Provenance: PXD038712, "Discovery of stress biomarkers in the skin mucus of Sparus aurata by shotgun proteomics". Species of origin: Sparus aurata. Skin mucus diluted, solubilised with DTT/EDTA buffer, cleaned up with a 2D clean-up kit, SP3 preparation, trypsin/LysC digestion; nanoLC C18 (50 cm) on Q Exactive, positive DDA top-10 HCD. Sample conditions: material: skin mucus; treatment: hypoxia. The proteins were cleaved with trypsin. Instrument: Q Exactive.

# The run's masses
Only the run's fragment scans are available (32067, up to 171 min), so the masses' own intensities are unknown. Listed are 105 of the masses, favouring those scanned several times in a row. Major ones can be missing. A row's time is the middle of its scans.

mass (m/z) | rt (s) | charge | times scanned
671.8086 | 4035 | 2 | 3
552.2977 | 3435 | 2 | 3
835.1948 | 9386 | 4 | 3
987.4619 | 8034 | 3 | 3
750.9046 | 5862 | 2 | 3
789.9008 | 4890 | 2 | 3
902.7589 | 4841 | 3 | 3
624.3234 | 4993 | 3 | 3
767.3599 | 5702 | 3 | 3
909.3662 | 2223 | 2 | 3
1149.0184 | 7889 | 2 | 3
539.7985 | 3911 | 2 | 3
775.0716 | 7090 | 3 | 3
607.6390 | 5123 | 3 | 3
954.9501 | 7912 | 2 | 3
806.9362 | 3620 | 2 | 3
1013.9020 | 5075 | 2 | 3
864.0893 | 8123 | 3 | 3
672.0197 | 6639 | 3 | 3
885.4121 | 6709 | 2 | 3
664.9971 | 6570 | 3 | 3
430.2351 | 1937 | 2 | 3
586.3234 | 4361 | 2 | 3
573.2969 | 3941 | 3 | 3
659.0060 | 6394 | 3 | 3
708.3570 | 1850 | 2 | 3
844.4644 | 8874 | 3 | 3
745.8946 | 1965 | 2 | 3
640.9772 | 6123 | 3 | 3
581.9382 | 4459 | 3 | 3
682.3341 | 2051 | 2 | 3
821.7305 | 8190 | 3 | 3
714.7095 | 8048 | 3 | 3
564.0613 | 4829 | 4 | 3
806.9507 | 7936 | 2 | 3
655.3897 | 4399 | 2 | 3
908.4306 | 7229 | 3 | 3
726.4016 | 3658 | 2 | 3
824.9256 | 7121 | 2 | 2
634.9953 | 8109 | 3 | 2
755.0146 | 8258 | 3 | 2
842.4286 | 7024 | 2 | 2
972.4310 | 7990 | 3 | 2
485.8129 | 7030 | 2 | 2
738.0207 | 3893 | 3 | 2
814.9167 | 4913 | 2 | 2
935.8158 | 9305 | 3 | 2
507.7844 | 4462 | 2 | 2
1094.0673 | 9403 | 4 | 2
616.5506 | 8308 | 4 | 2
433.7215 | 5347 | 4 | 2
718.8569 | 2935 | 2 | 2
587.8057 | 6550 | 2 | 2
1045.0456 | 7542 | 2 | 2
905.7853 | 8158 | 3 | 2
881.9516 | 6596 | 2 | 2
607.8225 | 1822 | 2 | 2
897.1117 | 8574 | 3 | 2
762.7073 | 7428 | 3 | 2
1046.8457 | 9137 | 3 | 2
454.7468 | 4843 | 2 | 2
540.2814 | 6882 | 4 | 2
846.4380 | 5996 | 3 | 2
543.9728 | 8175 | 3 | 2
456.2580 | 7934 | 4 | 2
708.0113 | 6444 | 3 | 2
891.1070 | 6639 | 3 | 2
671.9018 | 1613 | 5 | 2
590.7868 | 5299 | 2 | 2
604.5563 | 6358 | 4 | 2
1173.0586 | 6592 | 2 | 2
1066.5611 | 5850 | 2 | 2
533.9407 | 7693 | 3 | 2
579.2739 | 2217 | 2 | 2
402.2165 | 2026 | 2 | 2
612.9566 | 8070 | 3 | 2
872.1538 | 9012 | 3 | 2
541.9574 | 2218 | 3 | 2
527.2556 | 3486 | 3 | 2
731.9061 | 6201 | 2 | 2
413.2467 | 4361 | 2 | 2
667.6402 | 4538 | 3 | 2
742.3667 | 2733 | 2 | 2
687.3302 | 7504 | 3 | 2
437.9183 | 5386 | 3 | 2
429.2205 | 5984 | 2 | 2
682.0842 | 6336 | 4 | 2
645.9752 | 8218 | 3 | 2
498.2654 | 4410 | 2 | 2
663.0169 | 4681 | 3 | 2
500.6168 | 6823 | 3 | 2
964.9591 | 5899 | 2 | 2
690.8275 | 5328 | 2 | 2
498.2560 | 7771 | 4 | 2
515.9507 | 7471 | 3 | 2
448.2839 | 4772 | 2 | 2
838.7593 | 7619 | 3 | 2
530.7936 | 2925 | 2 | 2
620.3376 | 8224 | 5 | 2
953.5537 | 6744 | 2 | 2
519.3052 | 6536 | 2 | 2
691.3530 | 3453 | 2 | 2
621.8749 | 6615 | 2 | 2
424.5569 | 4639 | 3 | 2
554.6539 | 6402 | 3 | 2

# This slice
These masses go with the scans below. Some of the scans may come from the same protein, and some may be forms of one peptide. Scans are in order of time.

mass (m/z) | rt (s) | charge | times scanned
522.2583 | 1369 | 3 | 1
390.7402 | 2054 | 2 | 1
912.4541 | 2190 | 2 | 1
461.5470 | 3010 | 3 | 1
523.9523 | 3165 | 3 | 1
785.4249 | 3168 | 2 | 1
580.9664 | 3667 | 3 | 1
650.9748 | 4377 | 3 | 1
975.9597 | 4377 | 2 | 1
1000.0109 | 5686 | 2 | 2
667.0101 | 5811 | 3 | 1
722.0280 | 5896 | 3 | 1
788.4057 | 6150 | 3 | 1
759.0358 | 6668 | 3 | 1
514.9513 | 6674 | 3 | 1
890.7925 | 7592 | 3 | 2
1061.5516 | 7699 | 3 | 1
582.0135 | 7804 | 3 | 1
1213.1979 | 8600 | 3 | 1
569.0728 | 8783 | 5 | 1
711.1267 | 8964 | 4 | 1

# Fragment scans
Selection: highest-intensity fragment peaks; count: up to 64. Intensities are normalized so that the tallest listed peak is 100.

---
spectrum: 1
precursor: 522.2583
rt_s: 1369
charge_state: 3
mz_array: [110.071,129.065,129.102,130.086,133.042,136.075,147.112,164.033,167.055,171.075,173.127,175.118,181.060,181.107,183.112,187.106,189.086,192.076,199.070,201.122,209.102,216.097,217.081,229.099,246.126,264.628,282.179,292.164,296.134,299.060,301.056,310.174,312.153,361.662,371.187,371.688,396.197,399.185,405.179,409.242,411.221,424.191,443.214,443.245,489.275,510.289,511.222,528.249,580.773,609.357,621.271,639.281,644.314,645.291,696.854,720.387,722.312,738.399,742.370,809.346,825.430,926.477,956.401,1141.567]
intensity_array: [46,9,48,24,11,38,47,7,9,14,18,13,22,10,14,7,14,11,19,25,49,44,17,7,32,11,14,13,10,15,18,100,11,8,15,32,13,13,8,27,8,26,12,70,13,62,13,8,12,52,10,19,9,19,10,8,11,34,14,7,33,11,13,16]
Suggested sequence: SQAHSQTSEVTVYK
Confidence: 0.99
Fragment matches: 110.071 = imm H; 129.102 = y1-H2O; 130.086 = y1-NH3; 136.075 = imm Y; 147.112 = y1; 171.075 = internal TS-H2O; 173.127 = internal VT-CO; 181.107 = internal AH-CO; 183.112 = internal VT-H2O; 189.086 = internal TS; 199.070 = b2-NH3; 201.122 = internal VT; 209.102 = internal AH; 216.097 = b2; 217.081 = internal SE; 292.164 = y2-H2O; 296.134 = internal AHS; 310.174 = y2; 361.662 = b7-H2O++; 396.197 = a4; 405.179 = b8-H2O++; 409.242 = y3; 424.191 = b4; 510.289 = y4; 511.222 = b5; 609.357 = y5; 621.271 = b6-H2O; 639.281 = b6; 720.387 = y6-H2O; 722.312 = b7-H2O; 738.399 = y6; 809.346 = b8-H2O; 825.430 = y7; 926.477 = y8; 956.401 = b9; 1141.567 = y10

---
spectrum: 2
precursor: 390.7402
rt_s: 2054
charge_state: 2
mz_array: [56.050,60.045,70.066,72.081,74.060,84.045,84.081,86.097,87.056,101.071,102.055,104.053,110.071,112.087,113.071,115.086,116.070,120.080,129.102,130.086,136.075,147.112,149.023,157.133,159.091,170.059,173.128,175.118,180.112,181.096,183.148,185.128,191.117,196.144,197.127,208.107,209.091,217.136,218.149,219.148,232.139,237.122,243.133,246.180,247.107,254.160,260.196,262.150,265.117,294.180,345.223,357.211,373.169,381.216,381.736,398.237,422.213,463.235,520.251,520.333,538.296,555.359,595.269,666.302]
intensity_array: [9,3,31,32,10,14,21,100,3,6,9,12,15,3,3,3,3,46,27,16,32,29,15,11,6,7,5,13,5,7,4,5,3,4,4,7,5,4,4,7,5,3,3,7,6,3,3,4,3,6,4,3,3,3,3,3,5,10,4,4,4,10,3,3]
Suggested sequence: QPPLIGR
Confidence: 0.90
Fragment matches: 70.066 = imm P; 84.045 = imm Q-NH3; 86.097 = imm L/I; 101.071 = a1; 112.087 = imm R-NH3; 175.118 = y1; 208.107 = b2-H2O; 209.091 = b2-NH3; 232.139 = y2; 345.223 = y3; 381.736 = precursor-H2O++; 555.359 = y5

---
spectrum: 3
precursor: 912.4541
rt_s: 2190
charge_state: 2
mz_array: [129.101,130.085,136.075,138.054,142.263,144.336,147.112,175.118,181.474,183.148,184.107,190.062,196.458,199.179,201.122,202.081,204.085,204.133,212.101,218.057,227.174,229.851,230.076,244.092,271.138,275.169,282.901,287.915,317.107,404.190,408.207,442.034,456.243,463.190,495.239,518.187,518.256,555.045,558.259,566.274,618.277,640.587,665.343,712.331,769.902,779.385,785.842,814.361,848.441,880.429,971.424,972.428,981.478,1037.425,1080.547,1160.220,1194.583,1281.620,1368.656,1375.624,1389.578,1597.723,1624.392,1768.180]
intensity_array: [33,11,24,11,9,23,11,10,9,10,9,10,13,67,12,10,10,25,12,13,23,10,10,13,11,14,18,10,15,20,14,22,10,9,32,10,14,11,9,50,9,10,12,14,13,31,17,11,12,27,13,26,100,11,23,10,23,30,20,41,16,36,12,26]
Suggested sequence: IIDNSSNVTTNVASSSSK
Confidence: 0.99
Fragment matches: 129.101 = y1-H2O; 130.085 = y1-NH3; 147.112 = y1; 199.179 = a2; 201.122 = internal VT; 202.081 = internal NS; 227.174 = b2; 230.076 = internal DN; 317.107 = internal DNS; 408.207 = y4; 456.243 = b4; 495.239 = y5; 566.274 = y6; 665.343 = y7; 779.385 = y8; 880.429 = y9; 981.478 = y10; 1080.547 = y11; 1194.583 = y12; 1281.620 = y13; 1368.656 = y14; 1597.723 = y16

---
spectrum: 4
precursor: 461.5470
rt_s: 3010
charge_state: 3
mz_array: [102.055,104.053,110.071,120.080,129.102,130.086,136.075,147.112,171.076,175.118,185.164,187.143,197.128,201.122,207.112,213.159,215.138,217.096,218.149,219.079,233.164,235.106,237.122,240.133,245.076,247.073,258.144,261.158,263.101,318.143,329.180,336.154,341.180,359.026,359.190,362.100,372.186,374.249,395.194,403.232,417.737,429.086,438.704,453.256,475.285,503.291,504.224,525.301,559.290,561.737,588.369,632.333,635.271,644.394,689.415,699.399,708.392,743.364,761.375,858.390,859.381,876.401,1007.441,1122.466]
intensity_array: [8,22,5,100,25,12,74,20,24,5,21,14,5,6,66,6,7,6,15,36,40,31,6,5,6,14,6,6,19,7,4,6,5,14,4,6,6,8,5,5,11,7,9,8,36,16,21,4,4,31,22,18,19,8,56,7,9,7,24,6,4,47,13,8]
Suggested sequence: LFDMDEEERAK
Confidence: 0.99
Fragment matches: 102.055 = imm E; 104.053 = imm M; 120.080 = imm F; 129.102 = y1-H2O; 130.086 = y1-NH3; 147.112 = y1; 201.122 = y2-NH3; 218.149 = y2; 219.079 = internal DM-CO; 233.164 = a2; 245.076 = internal DE; 247.073 = internal DM; 261.158 = b2; 263.101 = internal FD; 362.100 = internal DMD; 372.186 = y6-H2O++; 374.249 = y3; 438.704 = y7++; 503.291 = y4; 504.224 = y8++; 561.737 = y9++; 632.333 = y5; 635.271 = y10++; 743.364 = y6-H2O; 761.375 = y6; 858.390 = y7-H2O; 859.381 = y7-NH3; 876.401 = y7; 1007.441 = y8; 1122.466 = y9
Likely interfering peptide: AYTIGSIAK/2 at m/z 462.26, with 235.106 = b2; 336.154 = b3; 475.285 = y5; 588.369 = y6; 689.415 = y7

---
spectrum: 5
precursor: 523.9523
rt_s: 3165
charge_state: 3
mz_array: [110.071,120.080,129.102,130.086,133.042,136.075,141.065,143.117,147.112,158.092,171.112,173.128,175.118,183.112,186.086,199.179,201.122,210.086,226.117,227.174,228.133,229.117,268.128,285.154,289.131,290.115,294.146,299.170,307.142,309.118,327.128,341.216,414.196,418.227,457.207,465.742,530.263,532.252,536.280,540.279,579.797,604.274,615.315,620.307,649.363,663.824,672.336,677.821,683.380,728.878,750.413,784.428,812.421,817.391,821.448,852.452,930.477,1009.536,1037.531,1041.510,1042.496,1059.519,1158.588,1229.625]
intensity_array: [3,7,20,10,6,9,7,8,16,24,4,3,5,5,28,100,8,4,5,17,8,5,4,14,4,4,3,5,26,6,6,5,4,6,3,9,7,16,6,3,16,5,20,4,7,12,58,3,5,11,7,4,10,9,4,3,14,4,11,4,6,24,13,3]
Suggested sequence: LINAVELREPQC[+57.0215]K
Confidence: 0.99
Fragment matches: 129.102 = y1-H2O; 130.086 = y1-NH3; 133.042 = imm C(cam); 143.117 = internal AV-CO; 147.112 = y1; 158.092 = internal NA-CO; 171.112 = internal AV; 186.086 = internal NA; 199.179 = a2; 201.122 = internal VE-CO; 226.117 = internal PQ; 227.174 = b2; 228.133 = internal IN; 229.117 = internal VE; 285.154 = internal NAV; 289.131 = y2-H2O; 290.115 = y2-NH3; 299.170 = internal INA; 307.142 = y2; 341.216 = b3; 414.196 = internal NAVE; 465.742 = y7++; 530.263 = y8++; 532.252 = y4; 579.797 = y9++; 615.315 = y10++; 663.824 = y11-NH3++; 672.336 = y11++; 728.878 = y12++; 817.391 = y6; 930.477 = y7; 1041.510 = y8-H2O; 1042.496 = y8-NH3; 1059.519 = y8; 1158.588 = y9; 1229.625 = y10

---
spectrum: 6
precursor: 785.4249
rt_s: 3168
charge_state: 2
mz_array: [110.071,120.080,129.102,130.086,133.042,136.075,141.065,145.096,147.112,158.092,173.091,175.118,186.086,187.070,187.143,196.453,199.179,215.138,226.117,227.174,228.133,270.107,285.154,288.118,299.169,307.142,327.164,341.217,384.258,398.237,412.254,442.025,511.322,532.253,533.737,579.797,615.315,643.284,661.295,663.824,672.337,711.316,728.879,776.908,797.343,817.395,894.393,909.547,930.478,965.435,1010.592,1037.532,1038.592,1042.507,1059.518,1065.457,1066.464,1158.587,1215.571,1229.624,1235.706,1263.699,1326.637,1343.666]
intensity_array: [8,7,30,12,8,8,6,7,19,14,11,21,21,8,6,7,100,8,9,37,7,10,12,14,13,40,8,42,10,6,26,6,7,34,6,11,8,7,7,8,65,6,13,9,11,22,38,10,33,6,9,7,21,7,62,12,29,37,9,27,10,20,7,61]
Same neutral mass as scan 5, at another charge and at about the same time. The peaks in common include that scan's y7, y8, y9, y9++, y10, y10++, y11++ and y12++.
Suggested sequence: LINAVELREPQC[+57.0215]K
Confidence: 0.99
Fragment matches: 129.102 = y1-H2O; 130.086 = y1-NH3; 133.042 = imm C(cam); 147.112 = y1; 158.092 = internal NA-CO; 186.086 = internal NA; 199.179 = a2; 226.117 = internal PQ; 227.174 = b2; 228.133 = internal IN; 285.154 = internal NAV; 299.169 = internal INA; 307.142 = y2; 341.217 = b3; 384.258 = a4; 398.237 = internal INAV; 412.254 = b4; 511.322 = b5; 532.253 = y4; 579.797 = y9++; 615.315 = y10++; 643.284 = y5-H2O; 661.295 = y5; 663.824 = y11-NH3++; 672.337 = y11++; 728.879 = y12++; 776.908 = precursor-NH3++; 817.395 = y6; 909.547 = b8; 930.478 = y7; 1010.592 = a9; 1038.592 = b9; 1059.518 = y8; 1158.587 = y9; 1229.624 = y10; 1235.706 = a11; 1263.699 = b11; 1326.637 = y11-NH3; 1343.666 = y11

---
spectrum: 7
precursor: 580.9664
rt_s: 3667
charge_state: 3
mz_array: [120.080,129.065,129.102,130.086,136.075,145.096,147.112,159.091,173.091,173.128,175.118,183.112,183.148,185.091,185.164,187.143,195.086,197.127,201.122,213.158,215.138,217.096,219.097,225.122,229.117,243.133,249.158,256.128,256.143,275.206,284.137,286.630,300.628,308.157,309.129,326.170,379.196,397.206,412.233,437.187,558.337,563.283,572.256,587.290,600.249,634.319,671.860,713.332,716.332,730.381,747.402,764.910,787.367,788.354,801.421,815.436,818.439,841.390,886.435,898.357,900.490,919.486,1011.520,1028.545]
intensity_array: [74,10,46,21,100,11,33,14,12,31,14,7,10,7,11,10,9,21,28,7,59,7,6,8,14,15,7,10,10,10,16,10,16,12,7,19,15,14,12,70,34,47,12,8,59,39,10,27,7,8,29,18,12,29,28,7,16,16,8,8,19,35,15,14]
Suggested sequence: HGNQYIQVNEPWKK
Confidence: 0.99
Fragment matches: 129.102 = y1-H2O; 130.086 = y1-NH3; 136.075 = imm Y; 147.112 = y1; 159.091 = imm W; 195.086 = b2; 219.097 = b4++; 275.206 = y2; 300.628 = b5++; 309.129 = b3; 412.233 = internal PWK; 437.187 = b4; 558.337 = y4; 572.256 = a5; 600.249 = b5; 713.332 = b6; 801.421 = y6; 841.390 = b7; 900.490 = y7; 1011.520 = y8-NH3; 1028.545 = y8
Likely interfering peptide: EITALAPSTMK/2 at m/z 581.32, with 243.133 = b2; 379.196 = y3; 563.283 = y5; 634.319 = y6; 747.402 = y7; 818.439 = y8; 919.486 = y9

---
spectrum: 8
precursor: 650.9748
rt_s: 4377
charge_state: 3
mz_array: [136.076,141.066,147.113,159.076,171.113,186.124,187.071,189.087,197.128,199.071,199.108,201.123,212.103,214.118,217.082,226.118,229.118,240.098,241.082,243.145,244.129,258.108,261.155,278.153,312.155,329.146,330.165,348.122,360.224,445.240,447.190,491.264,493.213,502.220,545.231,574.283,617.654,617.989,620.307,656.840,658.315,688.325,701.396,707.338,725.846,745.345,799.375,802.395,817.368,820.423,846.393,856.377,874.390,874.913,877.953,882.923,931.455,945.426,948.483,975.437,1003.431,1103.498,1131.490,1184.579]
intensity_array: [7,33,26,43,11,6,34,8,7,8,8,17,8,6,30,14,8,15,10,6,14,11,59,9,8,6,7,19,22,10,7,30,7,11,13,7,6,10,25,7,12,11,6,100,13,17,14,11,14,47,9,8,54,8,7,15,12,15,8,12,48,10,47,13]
Suggested sequence: GESDRLSEEQLSEMVNK
Confidence: 0.99
Fragment matches: 147.113 = y1; 159.076 = a2; 186.124 = internal VN-CO; 187.071 = b2; 189.087 = internal ES-CO; 199.071 = internal ES-H2O; 201.123 = internal LS; 214.118 = internal VN; 217.082 = internal ES; 240.098 = internal EQ-H2O; 243.145 = y2-H2O; 244.129 = y2-NH3; 258.108 = internal EQ; 261.155 = y2; 312.155 = internal LSE-H2O; 330.165 = internal LSE; 348.122 = internal SEM; 360.224 = y3; 447.190 = internal SEMV; 491.264 = y4; 493.213 = b9-H2O++; 502.220 = b9++; 545.231 = b5; 620.307 = y5; 658.315 = b6; 707.338 = y6; 745.345 = b7; 820.423 = y7; 846.393 = a8; 856.377 = b8-H2O; 874.390 = b8; 882.923 = y15++; 931.455 = y8-NH3; 948.483 = y8; 975.437 = a9; 1003.431 = b9; 1103.498 = a10; 1131.490 = b10
Likely interfering peptide: TPNVDIKGPEVDIEGPSGK/3 at m/z 651.34, with 199.108 = b2; 445.240 = y5; 574.283 = y6; 802.395 = y8; 1184.579 = y12

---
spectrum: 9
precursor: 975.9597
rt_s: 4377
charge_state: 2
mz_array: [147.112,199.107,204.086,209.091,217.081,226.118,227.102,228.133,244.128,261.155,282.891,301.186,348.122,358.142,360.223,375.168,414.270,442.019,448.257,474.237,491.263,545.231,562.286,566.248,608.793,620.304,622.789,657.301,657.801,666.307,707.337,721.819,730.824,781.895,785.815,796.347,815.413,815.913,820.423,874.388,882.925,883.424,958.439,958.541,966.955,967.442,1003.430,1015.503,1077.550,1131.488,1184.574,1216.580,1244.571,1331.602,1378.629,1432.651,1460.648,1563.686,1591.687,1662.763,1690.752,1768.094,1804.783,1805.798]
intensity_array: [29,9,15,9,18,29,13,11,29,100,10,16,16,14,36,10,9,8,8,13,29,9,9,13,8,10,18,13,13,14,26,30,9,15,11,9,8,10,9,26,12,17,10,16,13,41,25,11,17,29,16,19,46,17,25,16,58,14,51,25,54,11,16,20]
The same neutral mass as scan 8, at another charge and at about the same time. Recurring here: that scan's y1, y2, y3, y4, y5, y6, y7 and y15++.
Suggested sequence: GESDRLSEEQLSEMVNK
Confidence: 0.99
Fragment matches: 147.112 = y1; 217.081 = internal ES; 244.128 = y2-NH3; 261.155 = y2; 348.122 = internal SEM; 360.223 = y3; 474.237 = y4-NH3; 491.263 = y4; 545.231 = b5; 566.248 = b10++; 620.304 = y5; 622.789 = b11++; 657.301 = b12-H2O++; 657.801 = b12-H2O++ iso1; 666.307 = b12++; 707.337 = y6; 721.819 = b13-H2O++; 730.824 = b13++; 781.895 = y13++; 796.347 = b14++; 820.423 = y7; 874.388 = b8; 882.925 = y15++; 883.424 = y15++ iso1; 966.955 = precursor-H2O++; 967.442 = precursor-NH3++; 1003.430 = b9; 1131.488 = b10; 1216.580 = a11; 1244.571 = b11; 1331.602 = b12; 1432.651 = a13; 1460.648 = b13; 1563.686 = a14; 1591.687 = b14; 1662.763 = a15; 1690.752 = b15; 1804.783 = b16; 1805.798 = b16 iso1

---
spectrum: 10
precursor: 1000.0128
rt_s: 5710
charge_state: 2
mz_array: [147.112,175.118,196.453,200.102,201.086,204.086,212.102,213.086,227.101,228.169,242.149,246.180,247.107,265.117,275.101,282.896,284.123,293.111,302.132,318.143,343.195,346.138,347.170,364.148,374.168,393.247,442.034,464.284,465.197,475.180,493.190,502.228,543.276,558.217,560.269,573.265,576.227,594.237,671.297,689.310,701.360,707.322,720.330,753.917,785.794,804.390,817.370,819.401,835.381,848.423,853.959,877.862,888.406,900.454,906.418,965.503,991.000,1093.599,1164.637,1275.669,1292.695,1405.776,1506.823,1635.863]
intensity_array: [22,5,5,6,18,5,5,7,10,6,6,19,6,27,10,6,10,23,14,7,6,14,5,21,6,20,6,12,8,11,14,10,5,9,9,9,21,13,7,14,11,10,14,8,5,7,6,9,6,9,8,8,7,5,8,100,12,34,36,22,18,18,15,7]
Suggested sequence: EYAETLQAKPEFQAFVK
Confidence: 0.99
Fragment matches: 147.112 = y1; 200.102 = internal QA; 201.086 = internal AE; 227.101 = internal PE; 228.169 = y2-H2O; 242.149 = internal LQ; 246.180 = y2; 265.117 = a2; 275.101 = b2-H2O; 284.123 = internal AET-H2O; 293.111 = b2; 302.132 = internal AET; 343.195 = internal TLQ; 346.138 = b3-H2O; 347.170 = internal FQA; 364.148 = b3; 374.168 = internal PEF; 393.247 = y3; 464.284 = y4; 465.197 = a4; 475.180 = b4-H2O; 493.190 = b4; 502.228 = internal PEFQ; 573.265 = internal PEFQA; 576.227 = b5-H2O; 594.237 = b5; 689.310 = b6-H2O; 707.322 = b6; 720.330 = internal PEFQAF; 753.917 = y13++; 817.370 = b7-H2O; 835.381 = b7; 853.959 = y15++; 888.406 = b8-H2O; 906.418 = b8; 965.503 = y8; 991.000 = precursor-H2O++; 1093.599 = y9; 1164.637 = y10; 1275.669 = y11-NH3; 1292.695 = y11; 1405.776 = y12; 1506.823 = y13; 1635.863 = y14

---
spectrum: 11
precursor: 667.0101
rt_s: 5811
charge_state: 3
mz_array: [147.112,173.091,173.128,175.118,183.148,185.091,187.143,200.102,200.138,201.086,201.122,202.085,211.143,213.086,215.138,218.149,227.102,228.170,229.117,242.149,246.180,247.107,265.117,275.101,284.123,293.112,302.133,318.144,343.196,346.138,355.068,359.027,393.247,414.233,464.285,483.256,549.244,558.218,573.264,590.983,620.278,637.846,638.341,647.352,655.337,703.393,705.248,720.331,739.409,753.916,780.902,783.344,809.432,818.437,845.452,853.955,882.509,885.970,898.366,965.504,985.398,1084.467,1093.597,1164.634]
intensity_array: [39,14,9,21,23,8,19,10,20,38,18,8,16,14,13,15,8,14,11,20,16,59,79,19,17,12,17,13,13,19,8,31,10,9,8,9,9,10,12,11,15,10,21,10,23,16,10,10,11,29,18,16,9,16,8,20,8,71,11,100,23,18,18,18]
The same neutral mass as scan 10, in a different charge state, but 2 min later. The peaks in common include that scan's y2, y3, y4, y8, y9, y10, y13++ and y15++.
Suggested sequence: EYAETLQAKPEFQAFVK
Confidence: 0.99
Fragment matches: 147.112 = y1; 228.170 = y2-H2O; 246.180 = y2; 265.117 = a2; 275.101 = b2-H2O; 284.123 = internal AET-H2O; 293.112 = b2; 302.133 = internal AET; 343.196 = internal TLQ; 346.138 = b3-H2O; 393.247 = y3; 414.233 = internal TLQA; 464.285 = y4; 483.256 = y8++; 573.264 = internal PEFQA; 637.846 = y11-H2O++; 638.341 = y11-NH3++; 703.393 = y12++; 720.331 = internal PEFQAF; 739.409 = y6; 753.916 = y13++; 809.432 = y14-H2O++; 818.437 = y14++; 853.955 = y15++; 965.504 = y8; 1093.597 = y9; 1164.634 = y10

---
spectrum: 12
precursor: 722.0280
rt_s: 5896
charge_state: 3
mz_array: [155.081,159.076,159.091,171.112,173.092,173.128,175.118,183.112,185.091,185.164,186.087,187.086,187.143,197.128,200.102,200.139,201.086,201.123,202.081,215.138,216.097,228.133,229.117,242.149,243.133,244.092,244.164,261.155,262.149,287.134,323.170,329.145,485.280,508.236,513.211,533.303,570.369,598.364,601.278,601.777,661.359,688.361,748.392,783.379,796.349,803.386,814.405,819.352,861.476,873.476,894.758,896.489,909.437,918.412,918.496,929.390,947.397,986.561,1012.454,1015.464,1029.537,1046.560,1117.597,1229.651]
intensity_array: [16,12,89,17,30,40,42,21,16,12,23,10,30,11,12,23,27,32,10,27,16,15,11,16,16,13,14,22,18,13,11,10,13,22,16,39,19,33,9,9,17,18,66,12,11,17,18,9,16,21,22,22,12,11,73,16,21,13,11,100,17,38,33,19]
Suggested sequence: QVGMGGMTGQVAQGLSQGTISR picked at isotope +1
Confidence: 0.99
Fragment matches: 175.118 = y1; 200.139 = a2; 228.133 = b2; 262.149 = y2; 287.134 = internal TGQ; 513.211 = b6-NH3; 533.303 = y5; 661.359 = y6; 748.392 = y7; 819.352 = b9; 861.476 = y8; 918.496 = y9; 929.390 = b10-H2O; 947.397 = b10; 1029.537 = y10-NH3; 1046.560 = y10; 1117.597 = y11

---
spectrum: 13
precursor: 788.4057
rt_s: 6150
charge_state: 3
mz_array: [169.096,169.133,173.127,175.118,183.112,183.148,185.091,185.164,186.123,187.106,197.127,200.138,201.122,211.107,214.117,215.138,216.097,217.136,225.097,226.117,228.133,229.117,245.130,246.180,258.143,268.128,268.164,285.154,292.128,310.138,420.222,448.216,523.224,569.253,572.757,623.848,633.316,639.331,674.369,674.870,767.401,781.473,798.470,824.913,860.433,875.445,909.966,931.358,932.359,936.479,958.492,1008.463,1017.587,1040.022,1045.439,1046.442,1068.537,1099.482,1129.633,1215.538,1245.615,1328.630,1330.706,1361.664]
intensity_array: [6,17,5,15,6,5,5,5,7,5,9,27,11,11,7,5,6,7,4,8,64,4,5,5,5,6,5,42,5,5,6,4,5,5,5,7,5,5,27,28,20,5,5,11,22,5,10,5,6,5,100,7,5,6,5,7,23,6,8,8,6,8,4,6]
Suggested sequence: NLGYPVADADTPSAYLSSRPIR
Confidence: 0.90
Fragment matches: 169.133 = internal PV-CO; 173.127 = internal LS-CO; 175.118 = y1; 183.112 = internal LS-H2O; 185.091 = internal PS; 197.127 = internal PV; 200.138 = a2; 201.122 = internal LS; 211.107 = b2-NH3; 228.133 = b2; 268.128 = b3-NH3; 268.164 = internal PVA; 285.154 = b3; 420.222 = a4; 448.216 = b4; 569.253 = internal PVADAD; 623.848 = y11++; 674.369 = y12++; 674.870 = y12++ iso1; 767.401 = y14++; 824.913 = y15++; 860.433 = y16++; 909.966 = y17++; 958.492 = y18++; 1040.022 = y19++; 1068.537 = y20++; 1330.706 = y12-NH3

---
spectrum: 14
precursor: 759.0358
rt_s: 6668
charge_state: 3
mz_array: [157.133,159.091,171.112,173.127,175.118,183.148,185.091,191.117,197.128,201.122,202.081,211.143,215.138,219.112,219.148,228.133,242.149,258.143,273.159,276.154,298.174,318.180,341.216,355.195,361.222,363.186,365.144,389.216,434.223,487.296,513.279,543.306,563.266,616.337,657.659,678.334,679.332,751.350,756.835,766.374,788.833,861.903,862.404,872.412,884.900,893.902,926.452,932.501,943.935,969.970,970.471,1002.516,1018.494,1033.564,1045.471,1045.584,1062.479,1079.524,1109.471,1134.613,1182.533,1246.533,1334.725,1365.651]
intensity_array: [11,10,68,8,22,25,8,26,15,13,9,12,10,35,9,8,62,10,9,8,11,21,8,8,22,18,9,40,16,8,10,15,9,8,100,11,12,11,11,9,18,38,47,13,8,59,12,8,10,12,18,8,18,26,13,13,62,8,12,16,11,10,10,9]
Suggested sequence: not identified

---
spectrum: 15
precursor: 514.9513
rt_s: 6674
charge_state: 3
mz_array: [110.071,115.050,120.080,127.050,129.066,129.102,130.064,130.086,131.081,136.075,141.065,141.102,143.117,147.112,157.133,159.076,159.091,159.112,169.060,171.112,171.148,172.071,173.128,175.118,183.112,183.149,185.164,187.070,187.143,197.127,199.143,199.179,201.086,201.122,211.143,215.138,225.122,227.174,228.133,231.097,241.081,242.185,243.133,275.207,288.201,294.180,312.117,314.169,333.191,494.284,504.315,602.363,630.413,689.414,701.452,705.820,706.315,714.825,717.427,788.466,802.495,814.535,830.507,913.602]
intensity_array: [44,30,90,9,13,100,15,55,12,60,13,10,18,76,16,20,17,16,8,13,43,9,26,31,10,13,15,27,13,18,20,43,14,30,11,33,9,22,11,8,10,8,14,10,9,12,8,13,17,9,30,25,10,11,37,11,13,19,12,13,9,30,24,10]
Suggested sequence: GGGEEEAVLAEILKK
Confidence: 0.99
Fragment matches: 115.050 = b2; 129.102 = y1-H2O; 130.086 = y1-NH3; 147.112 = y1; 172.071 = b3; 275.207 = y2; 630.413 = y5; 701.452 = y6; 814.535 = y7; 913.602 = y8

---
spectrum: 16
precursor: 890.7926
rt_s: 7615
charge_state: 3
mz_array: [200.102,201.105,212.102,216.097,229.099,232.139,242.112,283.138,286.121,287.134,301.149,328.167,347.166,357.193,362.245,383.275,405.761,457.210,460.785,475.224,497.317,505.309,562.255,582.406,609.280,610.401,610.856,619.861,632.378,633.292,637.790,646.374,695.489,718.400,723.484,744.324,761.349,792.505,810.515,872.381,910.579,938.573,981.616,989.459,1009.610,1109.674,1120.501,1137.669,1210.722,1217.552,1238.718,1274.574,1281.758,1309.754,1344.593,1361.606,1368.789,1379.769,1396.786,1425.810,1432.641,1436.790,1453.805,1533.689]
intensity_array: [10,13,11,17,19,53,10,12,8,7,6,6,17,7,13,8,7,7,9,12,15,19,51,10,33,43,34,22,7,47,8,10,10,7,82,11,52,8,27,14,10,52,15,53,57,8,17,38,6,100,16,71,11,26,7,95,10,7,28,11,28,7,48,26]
Suggested sequence: RLLNLLSQAQTASGPMVEQASQDGR
Confidence: 0.99
Fragment matches: 200.102 = internal QA; 201.105 = internal PM-CO; 216.097 = internal SQ; 229.099 = internal PM; 232.139 = y2; 242.112 = internal SGP; 283.138 = internal AQT-H2O; 286.121 = internal GPM; 287.134 = internal SQA; 301.149 = internal AQT; 328.167 = internal PMV; 347.166 = y3; 362.245 = b6++; 383.275 = b3; 405.761 = b7++; 457.210 = y4-H2O; 460.785 = b8-H2O++; 475.224 = y4; 497.317 = b4; 505.309 = b9++; 562.255 = y5; 582.406 = a5; 609.280 = y11++; 610.401 = b5; 610.856 = b11-H2O++; 619.861 = b11++; 633.292 = y6; 637.790 = y12++; 646.374 = b12-H2O++; 695.489 = a6; 718.400 = b14-H2O++; 723.484 = b6; 744.324 = y7-NH3; 761.349 = y7; 792.505 = b7-H2O; 810.515 = b7; 872.381 = y8-H2O; 910.579 = a8; 938.573 = b8; 981.616 = a9; 989.459 = y9; 1009.610 = b9; 1109.674 = a10; 1120.501 = y10; 1137.669 = b10; 1210.722 = a11; 1217.552 = y11; 1238.718 = b11; 1274.574 = y12; 1281.758 = a12; 1309.754 = b12; 1361.606 = y13; 1368.789 = a13; 1379.769 = b13-NH3; 1396.786 = b13; 1425.810 = a14; 1432.641 = y14; 1436.790 = b14-NH3; 1453.805 = b14; 1533.689 = y15

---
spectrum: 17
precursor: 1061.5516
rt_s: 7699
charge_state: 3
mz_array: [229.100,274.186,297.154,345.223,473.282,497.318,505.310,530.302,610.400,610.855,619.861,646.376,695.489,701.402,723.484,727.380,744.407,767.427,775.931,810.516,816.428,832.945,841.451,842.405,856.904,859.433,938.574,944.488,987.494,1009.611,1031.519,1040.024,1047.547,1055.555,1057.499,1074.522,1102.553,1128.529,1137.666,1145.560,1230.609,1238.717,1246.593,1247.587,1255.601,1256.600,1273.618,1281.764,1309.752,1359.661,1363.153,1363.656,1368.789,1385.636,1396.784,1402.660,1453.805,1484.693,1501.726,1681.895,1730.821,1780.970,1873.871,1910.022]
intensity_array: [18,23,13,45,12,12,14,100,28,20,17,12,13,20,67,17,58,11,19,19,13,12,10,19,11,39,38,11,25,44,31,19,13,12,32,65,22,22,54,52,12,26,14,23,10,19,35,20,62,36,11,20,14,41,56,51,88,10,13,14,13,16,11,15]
Against scan 16, this peptide measures about 512.28 Da heavier. Shared peaks include that scan's b9, b9++, b10, b11, b11++, b12, b13 and b14. Moved by the same mass: scan 16's y2 to 744.407 (y7 here), y3 to 859.433 (y8 here), y4 to 987.494 (y9 here), y5 to 1074.522 (y10 here), y6 to 1145.560 (y11 here).
Suggested sequence: RLLNLLSQAQTASGPMVEQASQDGR[+0.9840]GQAVR
Confidence: 0.90
Fragment matches: 229.100 = internal PM; 274.186 = y2; 345.223 = y3; 473.282 = y4; 497.318 = b4; 505.310 = b9++; 530.302 = y5; 610.400 = b5; 610.855 = b11-H2O++; 619.861 = b11++; 646.376 = b12-H2O++; 695.489 = a6; 723.484 = b6; 727.380 = y7-NH3; 744.407 = y7; 775.931 = b15++; 810.516 = b7; 832.945 = b16-NH3++; 841.451 = b16++; 842.405 = y8-NH3; 856.904 = y16-NH3++; 859.433 = y8; 938.574 = b8; 987.494 = y9; 1009.611 = b9; 1057.499 = y10-NH3; 1074.522 = y10; 1128.529 = y11-NH3; 1137.666 = b10; 1145.560 = y11; 1238.717 = b11; 1255.601 = y12-H2O; 1256.600 = y12-NH3; 1273.618 = y12; 1281.764 = a12; 1309.752 = b12; 1368.789 = a13; 1385.636 = y13-NH3; 1396.784 = b13; 1402.660 = y13; 1453.805 = b14; 1484.693 = y14-NH3; 1501.726 = y14; 1681.895 = b16; 1780.970 = b17; 1873.871 = y18; 1910.022 = b18

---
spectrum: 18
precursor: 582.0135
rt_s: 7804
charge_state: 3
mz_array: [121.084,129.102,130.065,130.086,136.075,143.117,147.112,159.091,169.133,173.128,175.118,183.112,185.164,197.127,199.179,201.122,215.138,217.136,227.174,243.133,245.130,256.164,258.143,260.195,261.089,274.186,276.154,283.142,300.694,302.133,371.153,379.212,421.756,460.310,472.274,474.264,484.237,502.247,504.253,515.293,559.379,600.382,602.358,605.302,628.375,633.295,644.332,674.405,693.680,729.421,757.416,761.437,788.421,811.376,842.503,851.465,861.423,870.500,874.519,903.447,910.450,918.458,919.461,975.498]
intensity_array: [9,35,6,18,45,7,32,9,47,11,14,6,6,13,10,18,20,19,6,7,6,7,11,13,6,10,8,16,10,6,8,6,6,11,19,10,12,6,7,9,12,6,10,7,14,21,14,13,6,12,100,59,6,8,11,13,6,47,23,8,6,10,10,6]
Suggested sequence: ISRGTIEILSDVSLIK
Confidence: 0.99
Fragment matches: 129.102 = y1-H2O; 130.086 = y1-NH3; 147.112 = y1; 173.128 = a2; 183.112 = b2-H2O; 197.127 = internal TI-H2O; 199.179 = internal IL-CO; 201.122 = b2; 215.138 = internal TI; 227.174 = internal IL; 243.133 = internal IE; 260.195 = y2; 302.133 = internal SDV; 379.212 = b7++; 460.310 = y4; 515.293 = b5; 559.379 = y5; 600.382 = a6; 628.375 = b6; 674.405 = y6; 729.421 = a7; 757.416 = b7; 761.437 = y7; 842.503 = a8; 870.500 = b8; 874.519 = y8

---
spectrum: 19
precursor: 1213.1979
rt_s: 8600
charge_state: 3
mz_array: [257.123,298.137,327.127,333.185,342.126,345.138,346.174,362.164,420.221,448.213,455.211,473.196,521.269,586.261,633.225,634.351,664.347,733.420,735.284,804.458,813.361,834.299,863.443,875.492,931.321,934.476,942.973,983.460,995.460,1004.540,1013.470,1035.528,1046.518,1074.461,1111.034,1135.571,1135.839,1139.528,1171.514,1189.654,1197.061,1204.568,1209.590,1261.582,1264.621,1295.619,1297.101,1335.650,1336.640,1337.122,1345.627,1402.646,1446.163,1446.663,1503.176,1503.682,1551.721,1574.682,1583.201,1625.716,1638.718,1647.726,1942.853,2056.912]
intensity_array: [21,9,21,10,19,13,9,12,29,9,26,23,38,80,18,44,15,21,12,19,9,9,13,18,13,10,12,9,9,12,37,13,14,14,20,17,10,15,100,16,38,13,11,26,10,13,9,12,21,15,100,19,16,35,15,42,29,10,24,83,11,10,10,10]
Suggested sequence: DTQQC[+57.0215]NSNPAEGDEGERVVSEAEMEAAVLTWSK
Confidence: 0.90
Fragment matches: 257.123 = internal QQ; 298.137 = internal PAE; 327.127 = b3-H2O; 345.138 = b3; 420.221 = y3; 473.196 = b4; 521.269 = y4; 633.225 = b5; 634.351 = y5; 733.420 = y6; 804.458 = y7; 834.299 = b7; 875.492 = y8; 931.321 = b8-NH3; 1004.540 = y9; 1046.518 = y19++; 1111.034 = y20++; 1135.571 = y10; 1197.061 = y22++; 1261.582 = y23++; 1264.621 = y11; 1297.101 = y24++; 1335.650 = y12; 1337.122 = y25-NH3++; 1345.627 = y25++; 1402.646 = y26++; 1446.163 = y27++; 1446.663 = y27++ iso1; 1503.176 = y28++; 1503.682 = y28++ iso1; 1551.721 = y14; 1574.682 = y29-NH3++; 1583.201 = y29++; 1638.718 = y30-NH3++
Likely interfering peptide: LGLGIDDDDVPVEEATSTSVPDEIPPLEGDDDASR/3 at m/z 1213.56, with 333.185 = y3; 448.213 = y4; 735.284 = y7; 1013.470 = b10; 1074.461 = y10; 1171.514 = y11; 1209.590 = b12; 1625.716 = y15

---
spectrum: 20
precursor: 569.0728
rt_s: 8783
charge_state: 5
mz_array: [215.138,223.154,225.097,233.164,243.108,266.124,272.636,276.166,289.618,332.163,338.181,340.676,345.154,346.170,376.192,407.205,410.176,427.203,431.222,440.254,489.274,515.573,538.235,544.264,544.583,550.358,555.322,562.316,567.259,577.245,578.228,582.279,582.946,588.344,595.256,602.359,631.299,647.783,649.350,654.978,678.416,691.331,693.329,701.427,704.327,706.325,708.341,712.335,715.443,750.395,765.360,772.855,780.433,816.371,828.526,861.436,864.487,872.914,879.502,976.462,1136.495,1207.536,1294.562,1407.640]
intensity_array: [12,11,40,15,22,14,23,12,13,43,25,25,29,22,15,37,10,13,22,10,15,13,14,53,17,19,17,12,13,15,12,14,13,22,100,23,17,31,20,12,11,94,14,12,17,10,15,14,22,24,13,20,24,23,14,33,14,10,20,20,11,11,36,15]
Suggested sequence: GAHSGQGLGNAFLSHISAC[+57.0215]DGIFHMTR
Confidence: 0.99
Fragment matches: 225.097 = internal HS; 243.108 = internal GQG; 266.124 = b3; 272.636 = y4++; 276.166 = y2; 289.618 = b7-NH3++; 338.181 = internal LSH; 346.170 = y5++; 407.205 = y3; 410.176 = b5; 431.222 = y7++; 515.573 = y13+++; 538.235 = b6; 544.264 = y4; 544.583 = y14+++; 567.259 = a7; 577.245 = b7-H2O; 578.228 = b7-NH3; 582.279 = y15+++; 595.256 = b7; 631.299 = y16+++; 647.783 = y11++; 654.978 = y17+++; 691.331 = y5; 704.327 = y12++; 708.341 = b8; 765.360 = b9; 772.855 = y13++; 816.371 = y14++; 861.436 = y7; 872.914 = y15++; 976.462 = y8; 1136.495 = y9; 1207.536 = y10; 1294.562 = y11; 1407.640 = y12

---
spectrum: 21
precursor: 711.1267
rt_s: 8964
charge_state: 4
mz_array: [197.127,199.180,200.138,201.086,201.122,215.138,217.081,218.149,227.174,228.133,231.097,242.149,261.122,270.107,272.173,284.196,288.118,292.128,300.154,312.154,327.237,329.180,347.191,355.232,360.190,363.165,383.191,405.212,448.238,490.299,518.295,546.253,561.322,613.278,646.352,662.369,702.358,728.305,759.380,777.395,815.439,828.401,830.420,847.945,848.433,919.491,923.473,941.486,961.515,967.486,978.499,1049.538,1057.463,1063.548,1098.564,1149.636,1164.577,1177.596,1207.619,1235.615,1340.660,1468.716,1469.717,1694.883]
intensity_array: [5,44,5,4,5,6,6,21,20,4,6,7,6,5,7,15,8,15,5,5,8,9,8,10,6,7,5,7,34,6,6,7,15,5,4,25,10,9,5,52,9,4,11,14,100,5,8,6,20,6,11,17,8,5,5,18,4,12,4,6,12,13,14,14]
Suggested sequence: LLGAYQAYLRPYVGEWLADTITEAK
Confidence: 0.99
Fragment matches: 197.127 = internal TI-H2O; 199.180 = a2; 200.138 = y2-H2O; 201.086 = internal EA; 201.122 = y2-NH3; 215.138 = internal TI; 217.081 = internal DT; 218.149 = y2; 227.174 = b2; 231.097 = internal TE; 242.149 = internal LGA; 261.122 = internal PY; 270.107 = internal ADT-H2O; 284.196 = b3; 288.118 = internal ADT; 292.128 = internal YQ; 300.154 = internal LAD; 327.237 = a4; 329.180 = y3-H2O; 347.191 = y3; 355.232 = b4; 360.190 = internal PYV; 363.165 = internal AYQ; 405.212 = internal LGAY; 448.238 = y4; 490.299 = a5; 518.295 = b5; 546.253 = internal PYVGE; 561.322 = y5; 646.352 = b6; 662.369 = y6; 759.380 = y7-H2O; 777.395 = y7; 830.420 = y8-H2O; 847.945 = b15++; 848.433 = y8; 961.515 = y9; 1098.564 = y19++; 1149.636 = b10; 1235.615 = y21-NH3++; 1694.883 = b15

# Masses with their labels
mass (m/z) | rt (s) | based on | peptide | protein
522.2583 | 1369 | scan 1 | SQAHSQTSEVTVYK | NACHT domain-containing protein (A0A671WF72)
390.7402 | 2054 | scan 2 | QPPLIGR | Obg-like ATPase 1 (A0A671YQK5)
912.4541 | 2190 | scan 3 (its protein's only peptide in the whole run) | IIDNSSNVTTNVASSSSK | Serine/arginine-rich splicing factor 3-like (A0A671XJF3) (rests on one peptide)
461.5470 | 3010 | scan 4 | LFDMDEEERAK | Obg-like ATPase 1 (A0A671YQK5)
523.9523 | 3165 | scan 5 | LINAVELREPQC[+57.0215]K | MARS1
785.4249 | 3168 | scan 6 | LINAVELREPQC[+57.0215]K | MARS1
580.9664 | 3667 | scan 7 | HGNQYIQVNEPWKK | MARS1
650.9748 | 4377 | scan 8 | GESDRLSEEQLSEMVNK | ARPIN
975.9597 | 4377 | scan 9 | GESDRLSEEQLSEMVNK | ARPIN
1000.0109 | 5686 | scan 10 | EYAETLQAKPEFQAFVK | apoa2
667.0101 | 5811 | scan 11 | EYAETLQAKPEFQAFVK | apoa2
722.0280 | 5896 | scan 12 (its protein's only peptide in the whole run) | QVGMGGMTGQVAQGLSQGTISR picked at isotope +1 | Desmoglein 2 (A0A671Y448) (rests on one peptide)
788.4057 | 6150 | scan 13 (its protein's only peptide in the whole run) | NLGYPVADADTPSAYLSSRPIR | XPG N-terminal domain-containing protein (A0A671WHP6) (rests on one peptide)
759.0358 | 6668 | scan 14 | unlabelled | -
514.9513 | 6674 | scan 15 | GGGEEEAVLAEILKK | NACHT domain-containing protein (A0A671WF72)
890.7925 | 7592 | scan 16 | RLLNLLSQAQTASGPMVEQASQDGR | apoa2
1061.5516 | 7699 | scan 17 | RLLNLLSQAQTASGPMVEQASQDGR[+0.9840]GQAVR | apoa2
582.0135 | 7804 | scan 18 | ISRGTIEILSDVSLIK | RPLP0
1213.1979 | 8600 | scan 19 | DTQQC[+57.0215]NSNPAEGDEGERVVSEAEMEAAVLTWSK | MARS1
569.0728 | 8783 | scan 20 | GAHSGQGLGNAFLSHISAC[+57.0215]DGIFHMTR | Obg-like ATPase 1 (A0A671YQK5)
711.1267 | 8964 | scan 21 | LLGAYQAYLRPYVGEWLADTITEAK | apoa2

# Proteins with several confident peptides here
- Scans 1 and 15: 2 peptides of NACHT domain-containing protein (A0A671WF72). These scans cover residues 1204-1218 and 1668-1681 of its 2038 residues.
- Scans 2, 4 and 20: 3 peptides of Obg-like ATPase 1 (LOC115597645, A0A671YQK5). These scans cover residues 11-17, 98-124 and 270-280 of its 396 residues.
- Scans 5, 6, 7 and 19: 3 peptides of Methionine--tRNA ligase, cytoplasmic (MARS1, A0A671Y775). These scans cover residues 212-244, 426-438 and 716-729 of its 931 residues.
- Scans 10, 11, 16, 17 and 21: 4 peptides of Apolipoprotein A-II (apoa2, A0A671WM58). These scans cover residues 76-122 and 142-166 of its 176 residues.